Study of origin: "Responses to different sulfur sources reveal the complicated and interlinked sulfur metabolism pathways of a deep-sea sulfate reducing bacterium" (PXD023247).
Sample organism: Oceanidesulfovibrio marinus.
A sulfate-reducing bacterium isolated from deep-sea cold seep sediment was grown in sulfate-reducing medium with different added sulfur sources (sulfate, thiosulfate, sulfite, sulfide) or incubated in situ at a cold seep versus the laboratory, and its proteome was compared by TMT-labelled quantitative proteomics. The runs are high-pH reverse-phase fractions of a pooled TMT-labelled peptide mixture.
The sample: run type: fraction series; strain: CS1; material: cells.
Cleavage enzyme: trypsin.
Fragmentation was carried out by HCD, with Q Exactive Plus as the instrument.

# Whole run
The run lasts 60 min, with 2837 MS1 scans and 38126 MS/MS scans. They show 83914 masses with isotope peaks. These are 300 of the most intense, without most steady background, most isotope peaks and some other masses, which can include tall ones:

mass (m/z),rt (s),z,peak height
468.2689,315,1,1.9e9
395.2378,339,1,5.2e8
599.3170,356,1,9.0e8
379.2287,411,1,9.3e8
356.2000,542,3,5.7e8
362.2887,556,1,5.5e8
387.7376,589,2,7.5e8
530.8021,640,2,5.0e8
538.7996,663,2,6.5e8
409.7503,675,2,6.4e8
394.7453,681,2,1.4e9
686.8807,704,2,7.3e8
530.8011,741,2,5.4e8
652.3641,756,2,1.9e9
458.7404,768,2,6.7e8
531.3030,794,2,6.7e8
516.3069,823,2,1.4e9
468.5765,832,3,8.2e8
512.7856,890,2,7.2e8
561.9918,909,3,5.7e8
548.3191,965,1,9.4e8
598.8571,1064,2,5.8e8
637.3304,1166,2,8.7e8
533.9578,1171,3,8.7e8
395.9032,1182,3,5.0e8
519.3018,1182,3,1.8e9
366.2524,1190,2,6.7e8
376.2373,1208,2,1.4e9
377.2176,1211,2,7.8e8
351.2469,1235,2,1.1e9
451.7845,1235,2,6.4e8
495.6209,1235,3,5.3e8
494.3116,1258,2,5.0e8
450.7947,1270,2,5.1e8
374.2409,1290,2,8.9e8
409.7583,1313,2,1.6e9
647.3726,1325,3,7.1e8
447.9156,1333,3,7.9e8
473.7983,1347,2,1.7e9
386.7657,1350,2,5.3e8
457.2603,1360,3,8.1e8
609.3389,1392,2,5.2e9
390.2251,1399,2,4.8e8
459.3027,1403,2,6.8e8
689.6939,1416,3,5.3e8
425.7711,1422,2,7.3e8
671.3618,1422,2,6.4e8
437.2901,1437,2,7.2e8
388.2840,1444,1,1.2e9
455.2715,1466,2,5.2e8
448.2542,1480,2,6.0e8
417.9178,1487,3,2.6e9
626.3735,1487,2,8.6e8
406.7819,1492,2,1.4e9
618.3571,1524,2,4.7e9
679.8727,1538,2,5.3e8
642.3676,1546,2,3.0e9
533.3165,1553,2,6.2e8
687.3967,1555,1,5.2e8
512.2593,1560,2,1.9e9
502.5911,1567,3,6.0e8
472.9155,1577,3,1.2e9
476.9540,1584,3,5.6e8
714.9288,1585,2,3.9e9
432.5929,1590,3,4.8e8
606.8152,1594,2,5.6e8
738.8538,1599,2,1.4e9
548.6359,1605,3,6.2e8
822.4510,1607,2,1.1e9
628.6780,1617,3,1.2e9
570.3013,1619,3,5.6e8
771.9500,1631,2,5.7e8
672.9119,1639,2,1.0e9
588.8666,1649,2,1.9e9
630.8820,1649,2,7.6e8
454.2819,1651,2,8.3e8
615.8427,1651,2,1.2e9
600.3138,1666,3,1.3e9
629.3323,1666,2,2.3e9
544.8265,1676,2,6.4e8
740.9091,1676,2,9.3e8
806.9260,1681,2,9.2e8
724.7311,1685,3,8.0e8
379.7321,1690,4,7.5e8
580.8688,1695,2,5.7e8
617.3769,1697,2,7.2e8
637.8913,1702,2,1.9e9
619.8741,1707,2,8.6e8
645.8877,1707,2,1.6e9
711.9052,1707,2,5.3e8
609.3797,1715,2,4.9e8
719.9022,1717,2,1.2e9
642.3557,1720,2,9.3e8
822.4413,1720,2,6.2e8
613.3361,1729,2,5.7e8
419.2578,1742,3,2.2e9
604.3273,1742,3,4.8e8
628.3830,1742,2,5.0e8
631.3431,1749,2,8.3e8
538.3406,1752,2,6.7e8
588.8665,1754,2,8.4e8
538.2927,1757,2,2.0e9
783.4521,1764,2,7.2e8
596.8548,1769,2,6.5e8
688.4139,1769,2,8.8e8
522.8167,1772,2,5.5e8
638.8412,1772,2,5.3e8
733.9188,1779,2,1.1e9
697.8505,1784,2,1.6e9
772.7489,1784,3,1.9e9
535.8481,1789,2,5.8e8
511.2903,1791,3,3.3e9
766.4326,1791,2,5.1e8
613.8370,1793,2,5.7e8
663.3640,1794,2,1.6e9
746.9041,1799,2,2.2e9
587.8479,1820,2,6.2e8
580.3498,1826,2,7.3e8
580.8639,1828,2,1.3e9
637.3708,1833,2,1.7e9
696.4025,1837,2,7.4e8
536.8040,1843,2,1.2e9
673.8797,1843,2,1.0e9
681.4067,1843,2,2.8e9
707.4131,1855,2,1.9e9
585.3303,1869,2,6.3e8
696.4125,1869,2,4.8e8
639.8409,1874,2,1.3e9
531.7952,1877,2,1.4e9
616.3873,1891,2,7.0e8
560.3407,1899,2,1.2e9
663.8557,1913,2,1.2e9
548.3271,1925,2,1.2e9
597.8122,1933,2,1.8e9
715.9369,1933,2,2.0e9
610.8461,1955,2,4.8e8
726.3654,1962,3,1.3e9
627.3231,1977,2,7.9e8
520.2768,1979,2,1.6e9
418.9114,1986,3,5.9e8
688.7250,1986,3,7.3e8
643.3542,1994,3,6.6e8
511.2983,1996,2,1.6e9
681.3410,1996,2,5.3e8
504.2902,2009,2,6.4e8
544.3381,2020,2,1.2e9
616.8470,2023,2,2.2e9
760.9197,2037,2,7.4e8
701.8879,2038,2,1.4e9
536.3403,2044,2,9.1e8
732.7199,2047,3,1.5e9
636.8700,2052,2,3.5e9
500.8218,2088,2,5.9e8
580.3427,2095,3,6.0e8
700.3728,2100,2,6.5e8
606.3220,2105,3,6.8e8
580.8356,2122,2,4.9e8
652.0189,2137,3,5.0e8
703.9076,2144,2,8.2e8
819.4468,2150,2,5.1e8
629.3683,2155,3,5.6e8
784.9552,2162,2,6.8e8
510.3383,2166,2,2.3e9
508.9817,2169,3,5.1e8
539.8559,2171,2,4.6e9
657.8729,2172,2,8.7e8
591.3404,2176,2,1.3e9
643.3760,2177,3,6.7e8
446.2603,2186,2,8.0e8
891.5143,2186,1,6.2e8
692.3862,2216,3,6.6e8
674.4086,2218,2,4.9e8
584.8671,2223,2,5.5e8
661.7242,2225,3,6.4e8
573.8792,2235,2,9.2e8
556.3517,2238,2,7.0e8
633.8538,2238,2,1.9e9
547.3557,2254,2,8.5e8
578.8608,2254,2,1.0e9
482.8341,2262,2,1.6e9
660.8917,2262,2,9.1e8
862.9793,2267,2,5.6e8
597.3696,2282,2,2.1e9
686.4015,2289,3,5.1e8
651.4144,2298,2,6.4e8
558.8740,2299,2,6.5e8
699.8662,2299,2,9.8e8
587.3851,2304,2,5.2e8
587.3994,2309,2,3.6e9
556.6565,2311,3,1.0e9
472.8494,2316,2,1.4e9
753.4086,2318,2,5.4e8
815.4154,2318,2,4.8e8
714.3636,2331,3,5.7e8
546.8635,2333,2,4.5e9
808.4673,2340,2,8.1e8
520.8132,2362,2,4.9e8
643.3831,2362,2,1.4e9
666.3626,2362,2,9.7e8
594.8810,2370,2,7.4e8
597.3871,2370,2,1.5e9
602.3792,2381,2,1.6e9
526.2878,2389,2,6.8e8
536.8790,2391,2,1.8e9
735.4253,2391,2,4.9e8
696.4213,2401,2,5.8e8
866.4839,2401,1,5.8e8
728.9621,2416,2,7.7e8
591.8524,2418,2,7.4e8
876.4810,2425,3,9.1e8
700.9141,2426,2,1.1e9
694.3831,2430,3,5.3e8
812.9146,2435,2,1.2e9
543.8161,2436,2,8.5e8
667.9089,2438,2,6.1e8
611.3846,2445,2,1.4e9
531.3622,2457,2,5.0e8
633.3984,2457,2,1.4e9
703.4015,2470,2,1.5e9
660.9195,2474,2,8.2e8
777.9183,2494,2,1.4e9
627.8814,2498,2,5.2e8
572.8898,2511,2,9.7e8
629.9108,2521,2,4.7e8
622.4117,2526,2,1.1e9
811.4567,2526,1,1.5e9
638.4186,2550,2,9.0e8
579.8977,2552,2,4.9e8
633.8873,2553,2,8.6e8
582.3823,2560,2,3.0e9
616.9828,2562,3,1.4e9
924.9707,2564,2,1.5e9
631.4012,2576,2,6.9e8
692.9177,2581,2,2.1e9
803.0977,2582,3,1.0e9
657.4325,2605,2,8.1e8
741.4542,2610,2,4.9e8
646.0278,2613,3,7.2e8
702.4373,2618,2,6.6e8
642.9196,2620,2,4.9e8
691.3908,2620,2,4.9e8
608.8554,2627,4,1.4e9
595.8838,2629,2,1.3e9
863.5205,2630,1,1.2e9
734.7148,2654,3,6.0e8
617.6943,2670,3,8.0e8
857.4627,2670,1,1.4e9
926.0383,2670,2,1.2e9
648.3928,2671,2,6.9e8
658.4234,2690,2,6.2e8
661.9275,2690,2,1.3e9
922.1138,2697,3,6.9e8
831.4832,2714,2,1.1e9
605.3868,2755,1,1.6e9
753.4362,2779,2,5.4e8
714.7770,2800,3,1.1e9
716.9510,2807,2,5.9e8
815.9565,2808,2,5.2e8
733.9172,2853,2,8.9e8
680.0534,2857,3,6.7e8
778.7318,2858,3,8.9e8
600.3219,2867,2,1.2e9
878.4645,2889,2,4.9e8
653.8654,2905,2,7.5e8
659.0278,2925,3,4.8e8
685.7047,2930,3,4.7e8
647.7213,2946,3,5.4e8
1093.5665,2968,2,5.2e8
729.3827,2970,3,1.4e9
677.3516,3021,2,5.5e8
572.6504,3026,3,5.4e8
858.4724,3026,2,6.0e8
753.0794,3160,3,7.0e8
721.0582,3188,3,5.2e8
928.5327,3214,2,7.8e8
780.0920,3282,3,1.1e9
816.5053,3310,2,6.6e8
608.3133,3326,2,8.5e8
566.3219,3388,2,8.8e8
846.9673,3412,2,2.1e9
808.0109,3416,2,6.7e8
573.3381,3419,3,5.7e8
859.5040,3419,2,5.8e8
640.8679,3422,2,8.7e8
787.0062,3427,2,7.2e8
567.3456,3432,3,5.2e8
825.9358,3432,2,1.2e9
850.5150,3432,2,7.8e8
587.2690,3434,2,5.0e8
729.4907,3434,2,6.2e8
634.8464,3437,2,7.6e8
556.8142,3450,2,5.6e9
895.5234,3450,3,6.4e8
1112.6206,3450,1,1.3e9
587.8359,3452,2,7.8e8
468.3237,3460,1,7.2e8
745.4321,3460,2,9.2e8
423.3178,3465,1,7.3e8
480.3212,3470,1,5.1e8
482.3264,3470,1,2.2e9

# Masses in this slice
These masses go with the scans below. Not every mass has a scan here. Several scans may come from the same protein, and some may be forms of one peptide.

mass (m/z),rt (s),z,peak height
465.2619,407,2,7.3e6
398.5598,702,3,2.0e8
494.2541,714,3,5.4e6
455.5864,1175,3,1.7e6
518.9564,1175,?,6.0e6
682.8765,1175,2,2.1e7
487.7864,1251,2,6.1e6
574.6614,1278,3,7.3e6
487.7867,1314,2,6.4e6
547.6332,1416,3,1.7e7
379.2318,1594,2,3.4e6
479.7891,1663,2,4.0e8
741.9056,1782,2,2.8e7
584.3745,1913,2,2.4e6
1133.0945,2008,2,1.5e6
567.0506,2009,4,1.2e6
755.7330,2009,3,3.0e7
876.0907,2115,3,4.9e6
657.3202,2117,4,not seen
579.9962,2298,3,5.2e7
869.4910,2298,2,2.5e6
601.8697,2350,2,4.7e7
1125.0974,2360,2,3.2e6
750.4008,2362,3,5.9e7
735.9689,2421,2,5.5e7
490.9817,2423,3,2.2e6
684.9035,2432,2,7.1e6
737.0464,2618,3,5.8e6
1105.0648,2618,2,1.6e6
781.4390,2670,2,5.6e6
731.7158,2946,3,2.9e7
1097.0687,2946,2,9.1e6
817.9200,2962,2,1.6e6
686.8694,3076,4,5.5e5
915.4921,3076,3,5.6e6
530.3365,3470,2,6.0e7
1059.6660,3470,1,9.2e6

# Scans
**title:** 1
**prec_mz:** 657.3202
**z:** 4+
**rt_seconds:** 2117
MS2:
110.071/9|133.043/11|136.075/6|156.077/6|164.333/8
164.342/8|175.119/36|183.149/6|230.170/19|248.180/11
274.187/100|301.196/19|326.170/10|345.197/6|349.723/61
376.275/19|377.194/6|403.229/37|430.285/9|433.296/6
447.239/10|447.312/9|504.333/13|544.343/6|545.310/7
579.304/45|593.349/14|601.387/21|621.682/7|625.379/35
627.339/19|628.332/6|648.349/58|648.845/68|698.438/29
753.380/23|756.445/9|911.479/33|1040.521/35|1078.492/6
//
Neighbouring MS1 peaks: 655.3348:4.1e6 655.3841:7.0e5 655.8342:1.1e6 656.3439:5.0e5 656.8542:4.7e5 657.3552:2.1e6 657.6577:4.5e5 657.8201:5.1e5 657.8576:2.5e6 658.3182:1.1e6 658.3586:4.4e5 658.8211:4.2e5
Marked peaks:
133.043  immonium C(cam)
136.075  immonium Y
230.170  tag ion
301.196  y4++
326.170  int PLD
349.723  y5++
376.275  y1
430.285  b2
447.312  y2
504.333  y3
593.349  b3
601.387  y4
698.438  y5
753.380  b4
Interpretation: [+229.1629]-SIYC[+57.0215]PLDTDGSGTDGC[+57.0215]PPGAK[+229.1629]
Confidence in the match: 0.90

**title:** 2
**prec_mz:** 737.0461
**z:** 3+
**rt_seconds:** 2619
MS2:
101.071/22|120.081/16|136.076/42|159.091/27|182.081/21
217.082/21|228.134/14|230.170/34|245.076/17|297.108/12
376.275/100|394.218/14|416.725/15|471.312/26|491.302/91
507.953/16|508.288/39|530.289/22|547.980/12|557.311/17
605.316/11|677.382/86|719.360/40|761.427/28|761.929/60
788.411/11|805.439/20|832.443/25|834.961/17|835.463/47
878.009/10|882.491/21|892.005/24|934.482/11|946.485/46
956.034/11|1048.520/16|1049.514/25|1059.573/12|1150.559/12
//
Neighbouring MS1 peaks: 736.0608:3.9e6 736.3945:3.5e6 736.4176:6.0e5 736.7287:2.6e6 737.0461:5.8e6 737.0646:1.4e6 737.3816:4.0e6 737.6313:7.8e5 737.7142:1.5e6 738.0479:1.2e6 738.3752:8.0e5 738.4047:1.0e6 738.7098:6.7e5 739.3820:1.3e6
Marked peaks:
101.071  immonium Q
159.091  immonium W
217.082  int TD
228.134  int NL
230.170  tag ion
245.076  int DE
376.275  y1
394.218  y4-H2O++
491.302  y2
605.316  b3
677.382  y3
719.360  b4
788.411  y4-NH3
805.439  y4
832.443  b5
882.491  b6-CH4SO
934.482  y5
946.485  b6
1049.514  y6
1059.573  b7
1150.559  y7
Interpretation: [+229.1629]-M[+15.9949]LDNLNLTDEQWDK[+229.1629]
Confidence in the match: 0.99

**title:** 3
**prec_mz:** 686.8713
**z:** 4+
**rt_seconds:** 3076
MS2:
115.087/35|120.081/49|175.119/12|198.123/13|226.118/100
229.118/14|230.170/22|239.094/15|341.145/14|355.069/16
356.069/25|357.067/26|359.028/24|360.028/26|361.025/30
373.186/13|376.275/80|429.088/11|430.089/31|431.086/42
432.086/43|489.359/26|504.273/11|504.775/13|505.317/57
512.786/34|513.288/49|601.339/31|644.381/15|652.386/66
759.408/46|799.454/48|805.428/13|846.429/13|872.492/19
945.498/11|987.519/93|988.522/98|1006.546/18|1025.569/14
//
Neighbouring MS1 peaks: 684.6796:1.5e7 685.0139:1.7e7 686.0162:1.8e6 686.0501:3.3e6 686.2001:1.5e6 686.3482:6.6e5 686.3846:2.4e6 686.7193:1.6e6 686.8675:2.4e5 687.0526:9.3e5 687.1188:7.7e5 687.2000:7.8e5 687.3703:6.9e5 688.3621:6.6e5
Marked peaks:
230.170  tag ion
376.275  y1
489.359  y2
846.429  b6
945.498  b7
Interpretation: [+229.1629]-AVGTC[+57.0215]QVPNEEANTALEEILK[+229.1629]
Confidence in the match: 0.60

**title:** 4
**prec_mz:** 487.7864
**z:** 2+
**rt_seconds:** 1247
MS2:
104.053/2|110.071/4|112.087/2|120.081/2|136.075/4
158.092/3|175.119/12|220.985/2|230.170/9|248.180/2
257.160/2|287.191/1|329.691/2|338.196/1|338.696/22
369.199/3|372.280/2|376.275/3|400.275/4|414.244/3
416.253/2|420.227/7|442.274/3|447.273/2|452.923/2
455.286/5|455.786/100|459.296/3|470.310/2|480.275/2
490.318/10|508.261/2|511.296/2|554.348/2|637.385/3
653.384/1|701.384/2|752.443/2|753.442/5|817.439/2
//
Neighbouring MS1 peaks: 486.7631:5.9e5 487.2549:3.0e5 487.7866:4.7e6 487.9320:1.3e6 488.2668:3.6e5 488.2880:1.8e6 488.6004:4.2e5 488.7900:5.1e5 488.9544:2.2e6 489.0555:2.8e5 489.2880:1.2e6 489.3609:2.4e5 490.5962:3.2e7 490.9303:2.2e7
Marked peaks:
104.053  immonium M
112.087  immonium R-NH3
158.092  y1-NH3
175.119  y1
230.170  tag ion
257.160  y2-NH3
287.191  b1
372.280  a2
400.275  b2
414.244  y4-CH4SO
455.786  parent-CH4SO++
511.296  y5-CH4SO
554.348  b4
637.385  b5-CH4SO
701.384  b5
Interpretation: [+229.1629]-GLPGM[+15.9949]VR
Confidence in the match: 0.90

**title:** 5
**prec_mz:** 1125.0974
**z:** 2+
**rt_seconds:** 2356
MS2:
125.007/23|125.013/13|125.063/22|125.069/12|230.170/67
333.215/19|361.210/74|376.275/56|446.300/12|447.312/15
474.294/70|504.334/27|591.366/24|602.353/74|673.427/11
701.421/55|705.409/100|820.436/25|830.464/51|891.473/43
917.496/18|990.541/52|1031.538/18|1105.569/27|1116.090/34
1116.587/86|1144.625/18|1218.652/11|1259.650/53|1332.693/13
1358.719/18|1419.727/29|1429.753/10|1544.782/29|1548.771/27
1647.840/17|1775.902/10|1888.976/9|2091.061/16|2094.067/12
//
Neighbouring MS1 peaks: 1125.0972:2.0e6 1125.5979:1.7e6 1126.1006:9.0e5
Marked peaks:
230.170  tag ion
333.215  a1
361.210  b1
376.275  y1
446.300  a2
447.312  y2
474.294  b2
504.334  y3
591.366  y4
602.353  b3
673.427  a4
701.421  b4
705.409  y5
820.436  y6
830.464  b5
891.473  y7
917.496  b6
990.541  y8
1031.538  b7
1105.569  y9
1116.090  parent-H2O++
1116.587  parent-NH3++
1144.625  b8
1218.652  y10
1259.650  b9
1332.693  y11
1358.719  b10
1419.727  y12
1429.753  b11
1544.782  b12
1548.771  y13
1647.840  y14
1775.902  y15
1888.976  y16
Interpretation: [+229.1629]-MIQVESNLDVADNSGAK[+229.1629]
Confidence in the match: 0.99

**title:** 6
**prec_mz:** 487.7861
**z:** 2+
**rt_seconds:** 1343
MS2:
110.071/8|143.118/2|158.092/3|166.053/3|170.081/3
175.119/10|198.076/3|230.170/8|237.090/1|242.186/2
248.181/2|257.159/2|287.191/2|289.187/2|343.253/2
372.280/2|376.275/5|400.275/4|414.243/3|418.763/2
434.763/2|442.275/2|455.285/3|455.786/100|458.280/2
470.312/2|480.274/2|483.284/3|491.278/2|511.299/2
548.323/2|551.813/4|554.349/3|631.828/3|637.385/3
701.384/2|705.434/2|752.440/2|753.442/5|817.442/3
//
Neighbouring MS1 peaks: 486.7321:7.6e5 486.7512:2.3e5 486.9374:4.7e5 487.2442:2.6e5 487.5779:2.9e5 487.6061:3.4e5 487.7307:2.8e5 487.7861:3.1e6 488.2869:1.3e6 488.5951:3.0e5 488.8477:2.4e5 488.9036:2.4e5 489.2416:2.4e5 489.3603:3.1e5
Same precursor as scan 4, but 2 min later. Recurring here: scan 4's b1, b2, b4, b5 and y1.
Marked peaks:
158.092  y1-NH3
175.119  y1
230.170  tag ion
257.159  y2-NH3
287.191  b1
372.280  a2
400.275  b2
414.243  y4-CH4SO
455.786  parent-CH4SO++
511.299  y5-CH4SO
554.349  b4
637.385  b5-CH4SO
701.384  b5
Interpretation: [+229.1629]-GLPGM[+15.9949]VR
Confidence in the match: 0.90

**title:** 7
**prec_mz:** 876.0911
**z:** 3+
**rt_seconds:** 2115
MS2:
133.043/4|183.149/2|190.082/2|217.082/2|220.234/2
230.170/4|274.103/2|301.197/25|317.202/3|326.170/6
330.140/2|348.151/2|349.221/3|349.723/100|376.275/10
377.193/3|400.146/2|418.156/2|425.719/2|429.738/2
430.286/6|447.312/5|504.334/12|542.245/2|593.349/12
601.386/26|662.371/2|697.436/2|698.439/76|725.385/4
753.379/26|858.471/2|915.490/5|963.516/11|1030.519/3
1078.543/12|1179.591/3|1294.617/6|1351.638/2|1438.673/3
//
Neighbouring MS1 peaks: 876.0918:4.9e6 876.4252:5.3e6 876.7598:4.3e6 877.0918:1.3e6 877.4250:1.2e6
The same neutral mass as scan 1, in a different charge state and at about the same time. Recurring here: that scan's b4, y1, y2, y3, y4, y4++, y5 and y5++.
Marked peaks:
133.043  immonium C(cam)
217.082  int DT
230.170  tag ion
274.103  int TDG
301.197  y4++
317.202  b1
326.170  int PLD
349.723  y5++
376.275  y1
429.738  y6++
430.286  b2
447.312  y2
504.334  y3
542.245  int PLDTD
593.349  b3
601.386  y4
698.439  y5
725.385  a4
753.379  b4
858.471  y6
915.490  y7
963.516  b6
1030.519  y8
1078.543  b7
1179.591  b8
1294.617  b9
1351.638  b10
1438.673  b11
Interpretation: [+229.1629]-SIYC[+57.0215]PLDTDGSGTDGC[+57.0215]PPGAK[+229.1629]
Confidence in the match: 0.99

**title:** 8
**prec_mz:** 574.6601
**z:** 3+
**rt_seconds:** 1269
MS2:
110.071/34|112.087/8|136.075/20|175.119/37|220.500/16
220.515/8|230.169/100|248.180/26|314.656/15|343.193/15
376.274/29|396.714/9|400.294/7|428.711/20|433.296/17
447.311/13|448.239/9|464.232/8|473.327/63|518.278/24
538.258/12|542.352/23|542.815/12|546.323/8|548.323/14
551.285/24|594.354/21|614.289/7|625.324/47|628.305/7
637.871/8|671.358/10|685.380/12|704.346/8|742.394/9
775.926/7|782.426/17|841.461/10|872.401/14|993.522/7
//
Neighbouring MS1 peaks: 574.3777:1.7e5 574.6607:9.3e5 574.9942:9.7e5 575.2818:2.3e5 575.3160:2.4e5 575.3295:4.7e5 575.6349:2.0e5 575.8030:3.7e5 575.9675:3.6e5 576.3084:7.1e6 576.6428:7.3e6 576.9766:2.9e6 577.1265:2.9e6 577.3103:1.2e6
Marked peaks:
230.169  tag ion
376.274  y1
448.239  b1
473.327  y2
518.278  b4++
625.324  b6++
637.871  y7++
Interpretation: [+229.1629]-W[+31.9898]DK[+229.1629]DVDPK[+229.1629]
Confidence in the match: 0.90

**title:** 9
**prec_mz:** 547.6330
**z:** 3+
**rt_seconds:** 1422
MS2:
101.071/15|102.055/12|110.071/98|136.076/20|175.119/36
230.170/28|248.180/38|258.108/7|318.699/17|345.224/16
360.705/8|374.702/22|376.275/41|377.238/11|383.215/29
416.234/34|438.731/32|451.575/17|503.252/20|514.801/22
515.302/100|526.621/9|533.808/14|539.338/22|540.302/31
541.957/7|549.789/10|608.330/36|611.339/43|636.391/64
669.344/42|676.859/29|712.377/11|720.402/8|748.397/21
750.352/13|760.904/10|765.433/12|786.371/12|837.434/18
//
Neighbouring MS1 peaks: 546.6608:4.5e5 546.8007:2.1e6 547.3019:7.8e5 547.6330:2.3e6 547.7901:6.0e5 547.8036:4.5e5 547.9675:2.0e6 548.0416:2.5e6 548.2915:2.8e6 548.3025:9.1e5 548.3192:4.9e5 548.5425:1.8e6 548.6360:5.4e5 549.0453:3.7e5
Marked peaks:
101.071  immonium Q
102.055  immonium E
110.071  immonium H
136.076  immonium Y
230.170  tag ion
258.108  int QE
318.699  y3++
374.702  b4++
376.275  y1
438.731  b5++
503.252  b6++
539.338  y2
540.302  b2
541.957  parent-NH3+++
611.339  b3
636.391  y3
720.402  a4
748.397  b4
765.433  y4
Interpretation: [+229.1629]-YFAHQEPYK[+229.1629]
Confidence in the match: 0.98

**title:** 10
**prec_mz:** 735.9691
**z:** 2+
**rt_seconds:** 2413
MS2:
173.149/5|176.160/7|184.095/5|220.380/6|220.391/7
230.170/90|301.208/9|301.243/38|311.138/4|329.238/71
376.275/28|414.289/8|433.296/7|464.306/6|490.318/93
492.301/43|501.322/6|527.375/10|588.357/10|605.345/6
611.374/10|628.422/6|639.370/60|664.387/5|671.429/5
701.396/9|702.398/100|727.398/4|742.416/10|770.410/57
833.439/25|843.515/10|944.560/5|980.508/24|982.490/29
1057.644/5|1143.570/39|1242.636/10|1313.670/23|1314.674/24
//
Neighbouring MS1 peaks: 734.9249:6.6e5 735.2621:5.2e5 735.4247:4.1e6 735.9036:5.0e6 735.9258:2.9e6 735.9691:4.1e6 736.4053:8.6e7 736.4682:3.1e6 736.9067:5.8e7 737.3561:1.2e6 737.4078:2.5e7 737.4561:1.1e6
Marked peaks:
230.170  tag ion
301.208  b1
376.275  y1
414.289  b2
527.375  b3
628.422  b4
843.515  y5
944.560  y6
1057.644  y7
Interpretation: [+229.1629]-AILTPEQLK[+229.1629]
Confidence in the match: 0.90

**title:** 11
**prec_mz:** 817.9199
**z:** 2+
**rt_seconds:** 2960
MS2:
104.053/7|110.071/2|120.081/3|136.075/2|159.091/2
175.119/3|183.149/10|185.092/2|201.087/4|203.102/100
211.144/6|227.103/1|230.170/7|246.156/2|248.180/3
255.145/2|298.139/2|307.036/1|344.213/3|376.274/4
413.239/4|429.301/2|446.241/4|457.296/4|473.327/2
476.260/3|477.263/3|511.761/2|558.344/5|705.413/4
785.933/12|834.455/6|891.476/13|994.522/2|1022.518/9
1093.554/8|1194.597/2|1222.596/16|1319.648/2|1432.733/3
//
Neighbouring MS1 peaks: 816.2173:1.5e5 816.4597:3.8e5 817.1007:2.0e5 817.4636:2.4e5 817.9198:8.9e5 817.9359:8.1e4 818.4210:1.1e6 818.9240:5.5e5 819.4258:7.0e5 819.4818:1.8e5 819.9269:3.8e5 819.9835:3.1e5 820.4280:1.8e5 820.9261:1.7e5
Marked peaks:
104.053  immonium M
120.081  immonium F
183.149  int PL-CO
185.092  y2-H2O
201.087  int AE
203.102  y2
211.144  int PL
227.103  int EP
230.170  tag ion
298.139  int AEP
344.213  b1
413.239  y4
429.301  a2
457.296  b2
558.344  b3
705.413  b4
834.455  b5
891.476  b6
994.522  a7
1022.518  b7
1093.554  b8
1194.597  a9
1222.596  b9
1319.648  b10
1432.733  b11
Interpretation: [+229.1629]-NITFEGMAEPLPS
Confidence in the match: 0.99

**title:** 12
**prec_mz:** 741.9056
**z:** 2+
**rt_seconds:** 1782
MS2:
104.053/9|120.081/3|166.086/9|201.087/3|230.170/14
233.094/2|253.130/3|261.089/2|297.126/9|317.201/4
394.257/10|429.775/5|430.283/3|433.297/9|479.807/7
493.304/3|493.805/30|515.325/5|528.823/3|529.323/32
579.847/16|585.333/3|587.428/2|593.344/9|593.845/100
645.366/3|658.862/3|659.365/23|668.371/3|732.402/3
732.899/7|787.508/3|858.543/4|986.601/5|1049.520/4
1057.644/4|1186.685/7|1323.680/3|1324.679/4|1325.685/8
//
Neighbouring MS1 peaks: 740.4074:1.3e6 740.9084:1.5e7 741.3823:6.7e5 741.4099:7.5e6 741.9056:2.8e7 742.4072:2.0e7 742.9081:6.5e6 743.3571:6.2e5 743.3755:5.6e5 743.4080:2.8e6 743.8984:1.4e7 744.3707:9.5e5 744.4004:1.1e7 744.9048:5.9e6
Marked peaks:
104.053  immonium M
120.081  immonium F
166.086  y1
201.087  int AE
230.170  tag ion
233.094  int EM-CO
261.089  int EM
297.126  y2
429.775  b4++
493.805  b5++
529.323  b6++
585.333  b7-NH3++
587.428  b1
593.845  b7++
659.365  b8++
732.899  parent-H2O++
787.508  b3
858.543  b4
986.601  b5
1057.644  b6
1186.685  b7
Interpretation: [+229.1629]-K[+229.1629]AEAQAEMF
Confidence in the match: 0.99

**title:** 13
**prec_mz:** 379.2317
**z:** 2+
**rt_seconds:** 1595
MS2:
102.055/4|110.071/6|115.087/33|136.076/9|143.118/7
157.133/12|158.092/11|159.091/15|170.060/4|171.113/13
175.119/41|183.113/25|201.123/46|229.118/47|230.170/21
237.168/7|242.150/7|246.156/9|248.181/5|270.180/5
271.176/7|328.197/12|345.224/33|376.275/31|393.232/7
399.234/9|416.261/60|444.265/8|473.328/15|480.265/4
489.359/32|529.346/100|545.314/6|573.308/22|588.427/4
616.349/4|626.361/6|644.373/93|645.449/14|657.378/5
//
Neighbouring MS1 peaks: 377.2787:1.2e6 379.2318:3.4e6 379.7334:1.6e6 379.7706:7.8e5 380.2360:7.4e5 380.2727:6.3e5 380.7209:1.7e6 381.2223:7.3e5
Marked peaks:
143.118  int GL-CO
158.092  y1-NH3
171.113  int GL
175.119  y1
201.123  a2
229.118  b2
242.150  int LAG
271.176  y2-NH3
328.197  y3-NH3
345.224  y3
399.234  y4-NH3
416.261  y4
529.346  y5
626.361  y6-H2O
644.373  y6
Interpretation: IDLAGLR
Confidence in the match: 0.99

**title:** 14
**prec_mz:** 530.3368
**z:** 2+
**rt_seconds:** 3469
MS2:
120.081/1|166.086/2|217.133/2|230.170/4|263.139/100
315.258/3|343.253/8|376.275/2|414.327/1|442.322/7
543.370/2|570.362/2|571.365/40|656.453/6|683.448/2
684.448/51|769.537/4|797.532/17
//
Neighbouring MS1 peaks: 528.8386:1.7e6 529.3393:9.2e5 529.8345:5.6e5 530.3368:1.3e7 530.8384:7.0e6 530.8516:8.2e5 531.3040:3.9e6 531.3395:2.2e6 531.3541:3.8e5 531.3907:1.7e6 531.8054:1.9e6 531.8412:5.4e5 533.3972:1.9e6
Marked peaks:
120.081  immonium F
166.086  y1
230.170  tag ion
263.139  y2
315.258  a1
343.253  b1
414.327  a2
442.322  b2
543.370  a3
571.365  b3
656.453  a4
684.448  b4
769.537  a5
797.532  b5
Interpretation: [+229.1629]-LVELLPF
Confidence in the match: 0.85

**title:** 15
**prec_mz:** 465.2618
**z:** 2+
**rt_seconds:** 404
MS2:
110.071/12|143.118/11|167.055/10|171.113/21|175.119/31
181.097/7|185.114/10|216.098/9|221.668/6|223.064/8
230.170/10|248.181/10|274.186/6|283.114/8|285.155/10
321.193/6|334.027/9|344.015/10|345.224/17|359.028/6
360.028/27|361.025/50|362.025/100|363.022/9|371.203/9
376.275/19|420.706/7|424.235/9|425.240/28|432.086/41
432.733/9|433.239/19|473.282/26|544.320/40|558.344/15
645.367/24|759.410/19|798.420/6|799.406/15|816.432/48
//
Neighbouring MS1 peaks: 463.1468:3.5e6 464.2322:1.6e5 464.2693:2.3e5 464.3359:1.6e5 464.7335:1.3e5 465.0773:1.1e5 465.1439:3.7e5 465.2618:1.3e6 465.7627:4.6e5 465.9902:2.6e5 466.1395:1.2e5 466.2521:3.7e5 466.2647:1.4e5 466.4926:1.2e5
Marked peaks:
143.118  a2
171.113  b2
175.119  y1
274.186  y2
285.155  b3
345.224  y3
371.203  y7-H2O++
473.282  y4
544.320  y5
645.367  y6
759.410  y7
798.420  y8-H2O
799.406  y8-NH3
816.432  y8
Interpretation: LGNTAQAVR
Confidence in the match: 0.99

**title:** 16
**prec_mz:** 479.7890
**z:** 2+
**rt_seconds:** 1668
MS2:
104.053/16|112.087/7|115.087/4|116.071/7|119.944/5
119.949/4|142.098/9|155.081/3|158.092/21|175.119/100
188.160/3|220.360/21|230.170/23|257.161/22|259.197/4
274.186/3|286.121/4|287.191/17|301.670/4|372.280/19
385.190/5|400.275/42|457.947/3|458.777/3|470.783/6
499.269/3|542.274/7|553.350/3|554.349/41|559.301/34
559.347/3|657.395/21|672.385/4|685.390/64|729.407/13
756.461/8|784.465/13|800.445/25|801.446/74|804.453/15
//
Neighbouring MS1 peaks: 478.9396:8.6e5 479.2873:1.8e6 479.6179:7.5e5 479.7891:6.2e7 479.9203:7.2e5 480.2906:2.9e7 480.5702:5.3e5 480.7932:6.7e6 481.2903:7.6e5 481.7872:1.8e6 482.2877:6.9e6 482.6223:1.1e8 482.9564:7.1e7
Compared with scan 6, this peptide measures about 15.99 Da lighter. The peaks in common include that scan's b1, b2, b4 and y1. Moved by the same mass: that scan's b5 to 685.390.
Marked peaks:
104.053  immonium M
112.087  immonium R-NH3
155.081  int PG
158.092  y1-NH3
175.119  y1
230.170  tag ion
257.161  y2-NH3
259.197  a1
274.186  y2
286.121  int PGM
287.191  b1
372.280  a2
385.190  int PGMV
400.275  b2
470.783  parent-H2O++
542.274  y5-NH3
554.349  b4
559.301  y5
657.395  a5
672.385  y6
685.390  b5
756.461  a6
784.465  b6
Interpretation: [+229.1629]-GLPGMVR
Confidence in the match: 0.95

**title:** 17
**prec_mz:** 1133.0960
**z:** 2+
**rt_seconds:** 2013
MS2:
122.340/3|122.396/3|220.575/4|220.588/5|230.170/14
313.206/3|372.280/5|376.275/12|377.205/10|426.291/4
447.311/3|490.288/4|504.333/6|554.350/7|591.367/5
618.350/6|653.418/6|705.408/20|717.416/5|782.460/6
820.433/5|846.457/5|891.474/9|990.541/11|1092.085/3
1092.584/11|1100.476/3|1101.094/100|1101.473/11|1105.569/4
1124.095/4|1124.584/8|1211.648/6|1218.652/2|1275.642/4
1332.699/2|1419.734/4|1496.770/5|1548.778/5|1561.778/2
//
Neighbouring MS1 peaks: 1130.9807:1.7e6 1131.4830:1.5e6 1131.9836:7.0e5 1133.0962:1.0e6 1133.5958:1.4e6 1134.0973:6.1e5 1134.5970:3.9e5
Relative to scan 5, the neutral mass is about 16.00 Da heavier. Shared peaks include scan 5's y6, y7, y8, y9, y10, y11, y12 and y13. Shifted by that mass: scan 5's b1 to 377.205, b2 to 490.288, b3 to 618.350, b4 to 717.416, b5 to 846.457.
Marked peaks:
230.170  tag ion
376.275  y1
377.205  b1
426.291  b2-CH4SO
447.311  y2
490.288  b2
504.333  y3
554.350  b3-CH4SO
591.367  y4
618.350  b3
653.418  b4-CH4SO
705.408  y5
717.416  b4
782.460  b5-CH4SO
820.433  y6
846.457  b5
891.474  y7
990.541  y8
1101.094  parent-CH4SO++
1105.569  y9
1124.095  parent-H2O++
1124.584  parent-NH3++
1211.648  b9-CH4SO
1218.652  y10
1275.642  b9
1332.699  y11
1419.734  y12
1496.770  b12-CH4SO
1548.778  y13
Interpretation: [+229.1629]-M[+15.9949]IQVESNLDVADNSGAK[+229.1629]
Confidence in the match: 0.99

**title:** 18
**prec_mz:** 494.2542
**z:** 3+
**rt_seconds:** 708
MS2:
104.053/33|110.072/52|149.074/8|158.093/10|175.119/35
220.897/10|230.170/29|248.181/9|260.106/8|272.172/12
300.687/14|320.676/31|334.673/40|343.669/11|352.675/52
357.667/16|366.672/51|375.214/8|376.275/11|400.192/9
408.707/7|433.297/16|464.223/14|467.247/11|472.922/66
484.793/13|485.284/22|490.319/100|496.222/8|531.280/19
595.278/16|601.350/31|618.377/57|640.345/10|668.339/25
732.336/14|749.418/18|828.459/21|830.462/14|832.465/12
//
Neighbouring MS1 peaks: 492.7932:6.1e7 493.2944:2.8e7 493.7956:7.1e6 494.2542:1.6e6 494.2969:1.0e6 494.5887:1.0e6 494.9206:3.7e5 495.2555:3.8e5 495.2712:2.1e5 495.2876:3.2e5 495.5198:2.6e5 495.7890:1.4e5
Marked peaks:
104.053  immonium M
110.072  immonium H
230.170  tag ion
260.106  int MQ
357.667  b4-H2O++
366.672  b4++
375.214  y5++
376.275  y1
433.297  y2
472.922  parent-CH4SO+++
490.319  y3
496.222  b6++
531.280  b3-CH4SO
595.278  b3
601.350  y4-NH3
618.377  y4
668.339  b4-CH4SO
732.336  b4
749.418  y5
Interpretation: [+229.1629]-M[+15.9949]MSHMQGGK[+229.1629]
Confidence in the match: 0.75
Other possibilities: [+229.1629]-MM[+15.9949]SHMQGGK[+229.1629] (0.20)
The fragments leave the site open.

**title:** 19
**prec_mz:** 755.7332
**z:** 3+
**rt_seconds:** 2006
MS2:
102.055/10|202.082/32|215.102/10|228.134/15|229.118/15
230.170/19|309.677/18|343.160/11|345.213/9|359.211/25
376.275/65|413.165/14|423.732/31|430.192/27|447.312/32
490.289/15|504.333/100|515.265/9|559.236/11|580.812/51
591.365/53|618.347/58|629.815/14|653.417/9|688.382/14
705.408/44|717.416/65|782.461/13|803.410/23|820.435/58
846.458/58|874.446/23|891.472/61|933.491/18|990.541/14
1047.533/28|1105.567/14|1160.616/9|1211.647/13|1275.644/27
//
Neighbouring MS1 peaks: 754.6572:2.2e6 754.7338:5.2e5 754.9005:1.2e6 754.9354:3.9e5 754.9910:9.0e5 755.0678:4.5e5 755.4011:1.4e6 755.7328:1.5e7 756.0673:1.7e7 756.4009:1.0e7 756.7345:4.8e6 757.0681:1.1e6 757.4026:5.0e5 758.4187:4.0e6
Same neutral mass as scan 17, at another charge and at about the same time. The peaks in common include scan 17's y2, y3, y4, y5, y6, y7, y8 and y9.
Marked peaks:
102.055  immonium E
202.082  int SN
215.102  int DV
228.134  int QV
229.118  int VE
230.170  tag ion
343.160  int NLD
376.275  y1
430.192  int VESN
447.312  y2
490.289  b2
504.333  y3
591.365  y4
618.347  b3
653.417  b4-CH4SO
688.382  y5-NH3
705.408  y5
717.416  b4
782.461  b5-CH4SO
803.410  y6-NH3
820.435  y6
846.458  b5
874.446  y7-NH3
891.472  y7
933.491  b6
990.541  y8
1047.533  b7
1105.567  y9
1160.616  b8
1211.647  b9-CH4SO
1275.644  b9
Interpretation: [+229.1629]-M[+15.9949]IQVESNLDVADNSGAK[+229.1629]
Confidence in the match: 0.99

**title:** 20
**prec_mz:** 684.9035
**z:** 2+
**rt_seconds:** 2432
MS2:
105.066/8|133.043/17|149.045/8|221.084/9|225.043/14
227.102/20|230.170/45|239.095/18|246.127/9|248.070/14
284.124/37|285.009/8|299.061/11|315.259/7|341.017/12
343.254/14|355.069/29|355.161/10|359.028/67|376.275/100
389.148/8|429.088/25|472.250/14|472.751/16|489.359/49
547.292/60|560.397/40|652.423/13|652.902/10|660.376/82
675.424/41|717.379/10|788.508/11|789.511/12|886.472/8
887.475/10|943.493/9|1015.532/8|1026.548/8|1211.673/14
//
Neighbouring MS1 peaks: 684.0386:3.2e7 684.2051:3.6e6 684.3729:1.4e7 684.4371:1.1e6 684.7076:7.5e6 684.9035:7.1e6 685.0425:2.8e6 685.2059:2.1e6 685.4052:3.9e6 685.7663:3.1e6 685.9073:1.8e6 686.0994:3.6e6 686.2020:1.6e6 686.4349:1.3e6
Marked peaks:
230.170  tag ion
315.259  a1
343.254  b1
376.275  y1
489.359  y2
652.423  y3
717.379  b5
1026.548  y7
Interpretation: [+229.1629]-LAGMDYIK[+229.1629]
Confidence in the match: 0.98

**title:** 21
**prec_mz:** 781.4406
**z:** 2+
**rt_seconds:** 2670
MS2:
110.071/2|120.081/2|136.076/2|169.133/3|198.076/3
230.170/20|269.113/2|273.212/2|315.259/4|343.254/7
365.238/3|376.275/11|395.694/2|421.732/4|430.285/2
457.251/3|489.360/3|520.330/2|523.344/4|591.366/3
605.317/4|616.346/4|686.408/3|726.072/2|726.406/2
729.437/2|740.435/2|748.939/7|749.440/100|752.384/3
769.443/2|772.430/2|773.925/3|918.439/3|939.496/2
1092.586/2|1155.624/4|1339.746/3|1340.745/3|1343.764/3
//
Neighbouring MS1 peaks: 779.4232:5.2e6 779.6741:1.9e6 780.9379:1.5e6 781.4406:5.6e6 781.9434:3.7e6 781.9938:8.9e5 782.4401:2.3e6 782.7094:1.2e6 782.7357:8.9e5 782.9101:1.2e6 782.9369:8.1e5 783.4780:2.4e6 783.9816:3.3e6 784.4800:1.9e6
Marked peaks:
120.081  immonium F
136.076  immonium Y
230.170  tag ion
315.259  a1
343.254  b1
376.275  y1
430.285  b2
523.344  y2
616.346  b4
686.408  y3
729.437  b5
749.440  parent-CH4SO++
769.443  y4-CH4SO
772.430  parent-H2O++
1155.624  y8-CH4SO
Interpretation: [+229.1629]-LSGELM[+15.9949]YFK[+229.1629]
Confidence in the match: 0.99

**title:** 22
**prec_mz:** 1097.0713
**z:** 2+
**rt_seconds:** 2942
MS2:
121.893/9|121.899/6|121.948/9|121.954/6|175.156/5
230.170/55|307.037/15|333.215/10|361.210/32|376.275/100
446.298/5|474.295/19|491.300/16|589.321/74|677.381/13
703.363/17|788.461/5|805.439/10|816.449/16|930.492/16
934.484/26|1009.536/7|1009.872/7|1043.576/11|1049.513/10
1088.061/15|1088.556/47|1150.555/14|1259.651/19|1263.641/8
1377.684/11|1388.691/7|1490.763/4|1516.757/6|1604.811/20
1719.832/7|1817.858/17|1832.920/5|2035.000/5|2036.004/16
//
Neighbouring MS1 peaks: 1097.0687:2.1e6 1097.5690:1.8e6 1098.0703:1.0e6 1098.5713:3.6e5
Relative to scan 2, the neutral mass is about 15.99 Da lighter. Recurring here: scan 2's y1, y2, y3, y4, y5, y6 and y7. Moved by the same mass: scan 2's b3 to 589.321, b4 to 703.363, b5 to 816.449, b6 to 930.492, b7 to 1043.576.
Marked peaks:
230.170  tag ion
333.215  a1
361.210  b1
376.275  y1
446.298  a2
474.295  b2
491.300  y2
589.321  b3
677.381  y3
703.363  b4
805.439  y4
816.449  b5
930.492  b6
934.484  y5
1043.576  b7
1049.513  y6
1088.061  parent-H2O++
1088.556  parent-NH3++
1150.555  y7
1259.651  b9
1263.641  y8
1377.684  y9
1388.691  b10
1490.763  y10
1516.757  b11
1604.811  y11
1719.832  y12
1817.858  b13
1832.920  y13
Interpretation: [+229.1629]-MLDNLNLTDEQWDK[+229.1629]
Confidence in the match: 0.99

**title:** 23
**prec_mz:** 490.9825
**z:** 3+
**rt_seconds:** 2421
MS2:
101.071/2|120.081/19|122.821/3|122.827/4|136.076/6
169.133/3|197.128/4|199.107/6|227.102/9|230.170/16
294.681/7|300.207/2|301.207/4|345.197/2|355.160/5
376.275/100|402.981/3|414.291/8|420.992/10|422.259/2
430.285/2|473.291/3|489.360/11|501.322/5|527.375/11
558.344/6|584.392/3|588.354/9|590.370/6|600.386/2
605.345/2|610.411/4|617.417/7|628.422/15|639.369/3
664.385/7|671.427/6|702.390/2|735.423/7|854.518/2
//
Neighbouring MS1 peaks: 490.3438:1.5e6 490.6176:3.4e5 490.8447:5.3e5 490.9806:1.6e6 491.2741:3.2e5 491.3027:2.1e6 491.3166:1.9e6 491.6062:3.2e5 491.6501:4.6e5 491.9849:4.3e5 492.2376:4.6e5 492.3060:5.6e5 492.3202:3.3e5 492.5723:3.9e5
The same neutral mass as scan 10, at another charge and at about the same time. Recurring here: scan 10's b1, b2, b3, b4 and y1.
Marked peaks:
101.071  immonium Q
199.107  int TP
227.102  int PE
230.170  tag ion
301.207  b1
355.160  int PEQ
376.275  y1
414.291  b2
422.259  y5++
489.360  y2
527.375  b3
600.386  y3-NH3
610.411  b4-H2O
617.417  y3
628.422  b4
854.518  b6
Interpretation: [+229.1629]-AILTPEQLK[+229.1629]
Confidence in the match: 0.99
Likely also present: [+229.1629]-SLAYAFPDK[+229.1629] (3+), giving b2 430.285, b3 501.322, y3 588.354, b4 664.385, b5 735.423

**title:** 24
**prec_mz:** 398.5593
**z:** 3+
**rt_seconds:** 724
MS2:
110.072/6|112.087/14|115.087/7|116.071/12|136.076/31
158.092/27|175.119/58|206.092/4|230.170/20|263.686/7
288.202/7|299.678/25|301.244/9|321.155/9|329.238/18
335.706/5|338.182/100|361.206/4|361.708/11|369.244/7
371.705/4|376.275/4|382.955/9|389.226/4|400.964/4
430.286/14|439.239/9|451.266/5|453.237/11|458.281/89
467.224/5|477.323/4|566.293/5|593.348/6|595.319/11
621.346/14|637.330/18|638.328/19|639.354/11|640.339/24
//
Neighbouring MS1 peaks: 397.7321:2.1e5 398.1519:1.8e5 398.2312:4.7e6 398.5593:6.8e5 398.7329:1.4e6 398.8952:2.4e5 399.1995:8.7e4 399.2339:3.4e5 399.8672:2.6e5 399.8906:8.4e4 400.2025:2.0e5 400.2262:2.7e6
Marked peaks:
112.087  immonium R-NH3
136.076  immonium Y
158.092  y1-NH3
175.119  y1
230.170  tag ion
288.202  y2
299.678  b3++
371.705  b5++
451.266  y3
453.237  b6++
595.319  y5
Interpretation: [+229.1629]-RPDGSYIR as its M+1 isotope
Confidence in the match: 0.90

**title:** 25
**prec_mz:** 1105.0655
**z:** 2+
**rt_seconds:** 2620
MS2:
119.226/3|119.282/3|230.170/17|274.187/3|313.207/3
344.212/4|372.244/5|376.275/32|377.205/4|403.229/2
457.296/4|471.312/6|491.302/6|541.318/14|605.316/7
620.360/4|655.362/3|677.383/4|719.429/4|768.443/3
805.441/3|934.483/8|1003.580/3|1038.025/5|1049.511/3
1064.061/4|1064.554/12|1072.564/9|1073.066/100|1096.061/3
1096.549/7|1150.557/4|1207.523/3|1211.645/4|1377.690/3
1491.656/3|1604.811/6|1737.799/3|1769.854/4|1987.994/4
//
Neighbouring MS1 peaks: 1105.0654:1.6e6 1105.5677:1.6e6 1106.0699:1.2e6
The same neutral mass as scan 2, at another charge and at about the same time. Recurring here: that scan's b3, y1, y2, y3, y4, y5, y6 and y7.
Marked peaks:
230.170  tag ion
376.275  y1
377.205  b1
491.302  y2
541.318  b3-CH4SO
605.316  b3
655.362  b4-CH4SO
677.383  y3
768.443  b5-CH4SO
805.441  y4
934.483  y5
1049.511  y6
1073.066  parent-CH4SO++
1096.061  parent-H2O++
1096.549  parent-NH3++
1150.557  y7
1211.645  b9-CH4SO
1377.690  y9
1604.811  y11
1769.854  b13-CH4SO
Interpretation: [+229.1629]-M[+15.9949]LDNLNLTDEQWDK[+229.1629]
Confidence in the match: 0.99

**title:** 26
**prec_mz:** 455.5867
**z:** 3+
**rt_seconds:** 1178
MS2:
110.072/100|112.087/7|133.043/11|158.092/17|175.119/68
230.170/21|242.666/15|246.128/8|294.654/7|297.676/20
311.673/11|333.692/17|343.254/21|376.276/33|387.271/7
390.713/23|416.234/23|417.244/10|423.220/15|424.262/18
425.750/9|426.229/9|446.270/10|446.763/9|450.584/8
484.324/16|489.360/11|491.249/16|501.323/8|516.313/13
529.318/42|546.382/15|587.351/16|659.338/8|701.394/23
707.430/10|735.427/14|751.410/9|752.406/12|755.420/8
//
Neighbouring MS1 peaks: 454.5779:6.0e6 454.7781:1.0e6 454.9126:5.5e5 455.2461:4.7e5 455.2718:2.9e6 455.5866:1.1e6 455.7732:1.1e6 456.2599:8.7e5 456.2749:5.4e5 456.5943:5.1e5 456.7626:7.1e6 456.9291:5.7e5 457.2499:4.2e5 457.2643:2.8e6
Marked peaks:
133.043  immonium C(cam)
230.170  tag ion
376.276  y1
489.360  y2
491.249  b3
546.382  y3
659.338  b5
Interpretation: [+229.1629]-M[+15.9949]GGPAC[+57.0215]GIK[+229.1629]
Confidence in the match: 0.90
Likely also present: [+229.1629]-DAIHNAVLER (3+), giving y1 175.119, b2 416.234, y3 417.244, y4 516.313, b3 529.318, y5 587.351, y6 701.394

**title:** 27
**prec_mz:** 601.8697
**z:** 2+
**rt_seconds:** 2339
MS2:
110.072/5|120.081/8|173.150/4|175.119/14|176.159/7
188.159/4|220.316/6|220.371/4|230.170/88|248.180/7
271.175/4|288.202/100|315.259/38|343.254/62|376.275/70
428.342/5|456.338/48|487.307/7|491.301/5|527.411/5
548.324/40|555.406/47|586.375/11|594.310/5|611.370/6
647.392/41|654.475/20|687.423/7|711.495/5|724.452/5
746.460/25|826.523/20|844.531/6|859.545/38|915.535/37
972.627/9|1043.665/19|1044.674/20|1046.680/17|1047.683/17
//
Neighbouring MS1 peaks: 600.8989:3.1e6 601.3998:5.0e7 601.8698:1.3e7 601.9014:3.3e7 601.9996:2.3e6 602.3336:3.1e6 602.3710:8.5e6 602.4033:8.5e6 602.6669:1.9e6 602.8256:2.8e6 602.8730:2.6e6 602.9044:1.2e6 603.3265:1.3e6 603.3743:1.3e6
Marked peaks:
175.119  y1
230.170  tag ion
271.175  y2-NH3
288.202  y2
487.307  b3
586.375  b4
687.423  b5
915.535  b7
Interpretation: [+229.1629]-GSLVTIDLR
Confidence in the match: 0.99

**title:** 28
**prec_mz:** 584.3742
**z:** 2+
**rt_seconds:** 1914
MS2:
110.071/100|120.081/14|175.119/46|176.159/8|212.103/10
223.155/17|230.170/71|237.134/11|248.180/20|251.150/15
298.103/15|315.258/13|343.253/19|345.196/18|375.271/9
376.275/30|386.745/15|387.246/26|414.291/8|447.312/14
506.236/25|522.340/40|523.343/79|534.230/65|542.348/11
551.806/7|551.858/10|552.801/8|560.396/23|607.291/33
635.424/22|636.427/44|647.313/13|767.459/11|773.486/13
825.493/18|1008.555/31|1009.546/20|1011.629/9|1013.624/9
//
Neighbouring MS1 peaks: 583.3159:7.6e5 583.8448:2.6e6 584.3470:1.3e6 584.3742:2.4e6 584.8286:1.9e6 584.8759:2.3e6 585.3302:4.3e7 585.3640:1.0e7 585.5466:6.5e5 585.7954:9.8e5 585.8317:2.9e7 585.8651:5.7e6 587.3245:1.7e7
Marked peaks:
175.119  y1
230.170  tag ion
315.258  a1
343.253  b1
414.291  b2
542.348  b4
767.459  b6
825.493  y8
Interpretation: [+229.1629]-IAAGPQIIR
Confidence in the match: 0.80

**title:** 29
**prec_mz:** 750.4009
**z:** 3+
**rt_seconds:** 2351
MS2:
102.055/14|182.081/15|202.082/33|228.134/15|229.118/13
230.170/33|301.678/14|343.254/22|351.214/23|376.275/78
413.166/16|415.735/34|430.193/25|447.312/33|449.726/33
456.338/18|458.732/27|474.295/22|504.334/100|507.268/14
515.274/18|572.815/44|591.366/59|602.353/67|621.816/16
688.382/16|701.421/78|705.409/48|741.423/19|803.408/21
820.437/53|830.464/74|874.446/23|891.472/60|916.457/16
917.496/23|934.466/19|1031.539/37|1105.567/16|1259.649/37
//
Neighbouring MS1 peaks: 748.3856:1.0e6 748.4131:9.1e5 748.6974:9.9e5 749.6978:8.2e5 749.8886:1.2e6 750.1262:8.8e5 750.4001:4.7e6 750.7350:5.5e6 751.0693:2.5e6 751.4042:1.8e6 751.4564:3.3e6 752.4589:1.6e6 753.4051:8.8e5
Same neutral mass as scan 5, at another charge and at about the same time. Recurring here: that scan's y1, y2, y3, y4, y5, y6, y7 and y9.
Marked peaks:
102.055  immonium E
202.082  int SN
228.134  int QV
229.118  int VE
230.170  tag ion
376.275  y1
430.193  int VESN
447.312  y2
474.295  b2
504.334  y3
591.366  y4
602.353  b3
688.382  y5-NH3
701.421  b4
705.409  y5
803.408  y6-NH3
820.437  y6
830.464  b5
874.446  y7-NH3
891.472  y7
917.496  b6
1031.539  b7
1105.567  y9
1259.649  b9
Interpretation: [+229.1629]-MIQVESNLDVADNSGAK[+229.1629]
Confidence in the match: 0.98

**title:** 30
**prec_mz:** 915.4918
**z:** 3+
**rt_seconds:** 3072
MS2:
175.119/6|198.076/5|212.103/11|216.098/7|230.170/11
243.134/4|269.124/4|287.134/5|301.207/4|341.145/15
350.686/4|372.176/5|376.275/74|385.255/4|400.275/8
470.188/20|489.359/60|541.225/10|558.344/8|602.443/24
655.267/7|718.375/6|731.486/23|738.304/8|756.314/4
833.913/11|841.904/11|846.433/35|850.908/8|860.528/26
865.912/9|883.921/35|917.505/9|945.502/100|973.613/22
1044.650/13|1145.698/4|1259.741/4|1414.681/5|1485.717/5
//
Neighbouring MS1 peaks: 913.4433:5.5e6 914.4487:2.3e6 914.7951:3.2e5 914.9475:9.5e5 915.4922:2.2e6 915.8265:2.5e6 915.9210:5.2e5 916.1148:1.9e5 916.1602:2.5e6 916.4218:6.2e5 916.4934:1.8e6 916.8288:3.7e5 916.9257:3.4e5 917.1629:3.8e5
Marked peaks:
212.103  int PN
216.098  int NT
230.170  tag ion
243.134  int LE
269.124  int ANT-H2O
287.134  int ANT
301.207  b1
341.145  int PNE
372.176  int LEE
376.275  y1
400.275  b2
470.188  int PNEE
489.359  y2
541.225  int PNEEA
558.344  b4
602.443  y3
655.267  int PNEEAN
718.375  b5
731.486  y4
846.433  b6
860.528  y5
917.505  a7
945.502  b7
973.613  y6
1044.650  y7
1145.698  y8
1259.741  y9
1414.681  b11
1485.717  b12
Interpretation: [+229.1629]-AVGTC[+57.0215]QVPNEEANTALEEILK[+229.1629]
Confidence in the match: 0.99

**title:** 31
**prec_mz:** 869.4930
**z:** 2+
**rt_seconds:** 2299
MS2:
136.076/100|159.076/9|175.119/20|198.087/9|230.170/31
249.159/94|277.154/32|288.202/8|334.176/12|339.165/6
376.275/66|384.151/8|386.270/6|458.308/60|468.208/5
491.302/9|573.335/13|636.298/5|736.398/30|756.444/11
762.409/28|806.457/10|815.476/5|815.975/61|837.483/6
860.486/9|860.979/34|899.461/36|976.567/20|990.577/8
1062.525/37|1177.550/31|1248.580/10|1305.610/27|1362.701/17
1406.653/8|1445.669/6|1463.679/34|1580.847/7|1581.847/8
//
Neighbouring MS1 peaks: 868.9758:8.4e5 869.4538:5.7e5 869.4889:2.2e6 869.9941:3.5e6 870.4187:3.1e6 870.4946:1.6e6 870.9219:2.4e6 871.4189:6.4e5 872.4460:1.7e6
Marked peaks:
230.170  tag ion
376.275  y1
386.270  b1
491.302  y2
762.409  b4
860.486  parent-H2O++
860.979  parent-NH3++
976.567  y7
1362.701  b10
Interpretation: [+229.1629]-RFNDMLAAVDK[+229.1629]
Confidence in the match: 0.90

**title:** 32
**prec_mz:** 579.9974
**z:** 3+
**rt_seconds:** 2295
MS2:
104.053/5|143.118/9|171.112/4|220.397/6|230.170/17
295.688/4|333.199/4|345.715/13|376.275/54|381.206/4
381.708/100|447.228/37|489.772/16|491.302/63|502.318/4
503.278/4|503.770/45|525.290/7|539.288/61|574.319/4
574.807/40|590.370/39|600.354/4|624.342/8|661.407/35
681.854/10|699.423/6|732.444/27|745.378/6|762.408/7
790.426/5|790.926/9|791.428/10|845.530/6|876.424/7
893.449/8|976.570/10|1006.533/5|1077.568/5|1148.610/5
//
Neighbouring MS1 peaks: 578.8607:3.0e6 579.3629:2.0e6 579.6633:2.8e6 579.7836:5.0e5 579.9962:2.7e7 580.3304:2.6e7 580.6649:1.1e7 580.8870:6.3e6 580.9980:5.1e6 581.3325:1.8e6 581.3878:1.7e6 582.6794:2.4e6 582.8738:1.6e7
The same neutral mass as scan 31, in a different charge state and at about the same time. The peaks in common include scan 31's b4, y1, y2 and y7.
Marked peaks:
104.053  immonium M
143.118  int AV-CO
171.112  int AV
230.170  tag ion
295.688  y3++
376.275  y1
381.708  b4++
447.228  b5++
491.302  y2
503.770  b6++
539.288  b7++
574.319  parent-NH3+++
574.807  b8++
590.370  y3
624.342  b9++
661.407  y4
681.854  b10++
732.444  y5
745.378  b4-NH3
762.408  b4
845.530  y6
876.424  b5-NH3
893.449  b5
976.570  y7
1006.533  b6
1077.568  b7
1148.610  b8
Interpretation: [+229.1629]-RFNDMLAAVDK[+229.1629]
Confidence in the match: 0.99

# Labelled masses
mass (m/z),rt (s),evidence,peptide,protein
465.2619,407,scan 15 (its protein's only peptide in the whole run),LGNTAQAVR,Tetratricopeptide repeat protein (A0ABX6NJ96) (rests on one peptide)
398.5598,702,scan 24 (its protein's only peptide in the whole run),[+229.1629]-RPDGSYIR as its M+1 isotope,rplN (rests on one peptide)
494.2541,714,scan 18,[+229.1629]-M[+15.9949]MSHMQGGK[+229.1629] (site uncertain),Periplasmic heavy metal sensor (A0ABX6NJV0)
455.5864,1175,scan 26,[+229.1629]-M[+15.9949]GGPAC[+57.0215]GIK[+229.1629],Periplasmic heavy metal sensor (A0ABX6NJV0)
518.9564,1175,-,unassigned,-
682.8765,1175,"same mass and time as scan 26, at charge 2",[+229.1629]-M[+15.9949]GGPAC[+57.0215]GIK[+229.1629],Periplasmic heavy metal sensor (A0ABX6NJV0)
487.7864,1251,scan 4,[+229.1629]-GLPGM[+15.9949]VR,Periplasmic heavy metal sensor (A0ABX6NJV0)
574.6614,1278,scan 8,[+229.1629]-W[+31.9898]DK[+229.1629]DVDPK[+229.1629],Periplasmic heavy metal sensor (A0ABX6NJV0)
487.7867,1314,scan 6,[+229.1629]-GLPGM[+15.9949]VR,Periplasmic heavy metal sensor (A0ABX6NJV0)
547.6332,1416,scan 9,[+229.1629]-YFAHQEPYK[+229.1629],Exopolyphosphatase (A0A6P1ZKI2)
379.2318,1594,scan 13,IDLAGLR,Periplasmic heavy metal sensor (A0ABX6NJV0)
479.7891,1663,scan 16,[+229.1629]-GLPGMVR,Periplasmic heavy metal sensor (A0ABX6NJV0)
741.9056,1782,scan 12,[+229.1629]-K[+229.1629]AEAQAEMF,Periplasmic heavy metal sensor (A0ABX6NJV0)
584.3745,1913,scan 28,[+229.1629]-IAAGPQIIR (uncertain),"pyrF, if the peptide is right"
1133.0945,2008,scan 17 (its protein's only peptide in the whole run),[+229.1629]-M[+15.9949]IQVESNLDVADNSGAK[+229.1629],rplN (rests on one peptide)
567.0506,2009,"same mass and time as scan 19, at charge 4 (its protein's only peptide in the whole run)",[+229.1629]-M[+15.9949]IQVESNLDVADNSGAK[+229.1629],rplN (rests on one peptide)
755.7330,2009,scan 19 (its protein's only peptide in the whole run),[+229.1629]-M[+15.9949]IQVESNLDVADNSGAK[+229.1629],rplN (rests on one peptide)
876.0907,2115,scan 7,[+229.1629]-SIYC[+57.0215]PLDTDGSGTDGC[+57.0215]PPGAK[+229.1629],6-phosphofructokinase (A0A6P1ZFA1)
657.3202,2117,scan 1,[+229.1629]-SIYC[+57.0215]PLDTDGSGTDGC[+57.0215]PPGAK[+229.1629],6-phosphofructokinase (A0A6P1ZFA1)
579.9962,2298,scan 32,[+229.1629]-RFNDMLAAVDK[+229.1629],Exopolyphosphatase (A0A6P1ZKI2)
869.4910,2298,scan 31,[+229.1629]-RFNDMLAAVDK[+229.1629],Exopolyphosphatase (A0A6P1ZKI2)
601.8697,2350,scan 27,[+229.1629]-GSLVTIDLR,Exopolyphosphatase (A0A6P1ZKI2)
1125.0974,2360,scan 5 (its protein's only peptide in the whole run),[+229.1629]-MIQVESNLDVADNSGAK[+229.1629],rplN (rests on one peptide)
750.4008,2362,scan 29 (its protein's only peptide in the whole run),[+229.1629]-MIQVESNLDVADNSGAK[+229.1629],rplN (rests on one peptide)
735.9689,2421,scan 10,[+229.1629]-AILTPEQLK[+229.1629],Periplasmic heavy metal sensor (A0ABX6NJV0)
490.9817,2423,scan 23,[+229.1629]-AILTPEQLK[+229.1629],Periplasmic heavy metal sensor (A0ABX6NJV0)
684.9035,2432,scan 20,[+229.1629]-LAGMDYIK[+229.1629],Periplasmic heavy metal sensor (A0ABX6NJV0)
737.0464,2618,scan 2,[+229.1629]-M[+15.9949]LDNLNLTDEQWDK[+229.1629],Periplasmic heavy metal sensor (A0ABX6NJV0)
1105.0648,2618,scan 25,[+229.1629]-M[+15.9949]LDNLNLTDEQWDK[+229.1629],Periplasmic heavy metal sensor (A0ABX6NJV0)
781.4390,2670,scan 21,[+229.1629]-LSGELM[+15.9949]YFK[+229.1629],pyrF
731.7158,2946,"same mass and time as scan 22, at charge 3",[+229.1629]-MLDNLNLTDEQWDK[+229.1629],Periplasmic heavy metal sensor (A0ABX6NJV0)
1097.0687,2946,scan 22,[+229.1629]-MLDNLNLTDEQWDK[+229.1629],Periplasmic heavy metal sensor (A0ABX6NJV0)
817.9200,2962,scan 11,[+229.1629]-NITFEGMAEPLPS,Exopolyphosphatase (A0A6P1ZKI2)
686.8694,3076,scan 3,[+229.1629]-AVGTC[+57.0215]QVPNEEANTALEEILK[+229.1629] (uncertain),"Exopolyphosphatase (A0A6P1ZKI2), if the peptide is right"
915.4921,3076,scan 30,[+229.1629]-AVGTC[+57.0215]QVPNEEANTALEEILK[+229.1629],Exopolyphosphatase (A0A6P1ZKI2)
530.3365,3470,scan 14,[+229.1629]-LVELLPF,6-phosphofructokinase (A0A6P1ZFA1)
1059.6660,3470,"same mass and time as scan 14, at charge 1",[+229.1629]-LVELLPF,6-phosphofructokinase (A0A6P1ZFA1)

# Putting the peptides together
- Scans 1, 7 and 14: 2 peptides of 6-phosphofructokinase (DQK91_11620, A0A6P1ZFA1). These scans cover residues 171-191 and 419-425 of its 425 residues.
- Scans 2, 4, 6, 8, 10, 12, 13, 16, 18, 20, 22, 23, 25 and 26: 9 peptides of Periplasmic heavy metal sensor (E8L03_18870, A0ABX6NJV0). These scans cover residues 98-106, 116-145, 169-183, 192-208 and 212-220 of its 225 residues.
- Scans 5, 17, 19, 24 and 29: 2 peptides of Large ribosomal subunit protein uL14 (rplN, A0A6P1ZDW1). These scans cover residues 1-17 and 71-78 of its 122 residues.
- Scans 9, 11, 27, 30, 31 and 32: 5 peptides of Exopolyphosphatase (DQK91_06970, A0A6P1ZKI2). These scans cover residues 74-86, 104-114, 186-194, 205-213 and 279-299 of its 306 residues. Scan 3 may belong here too.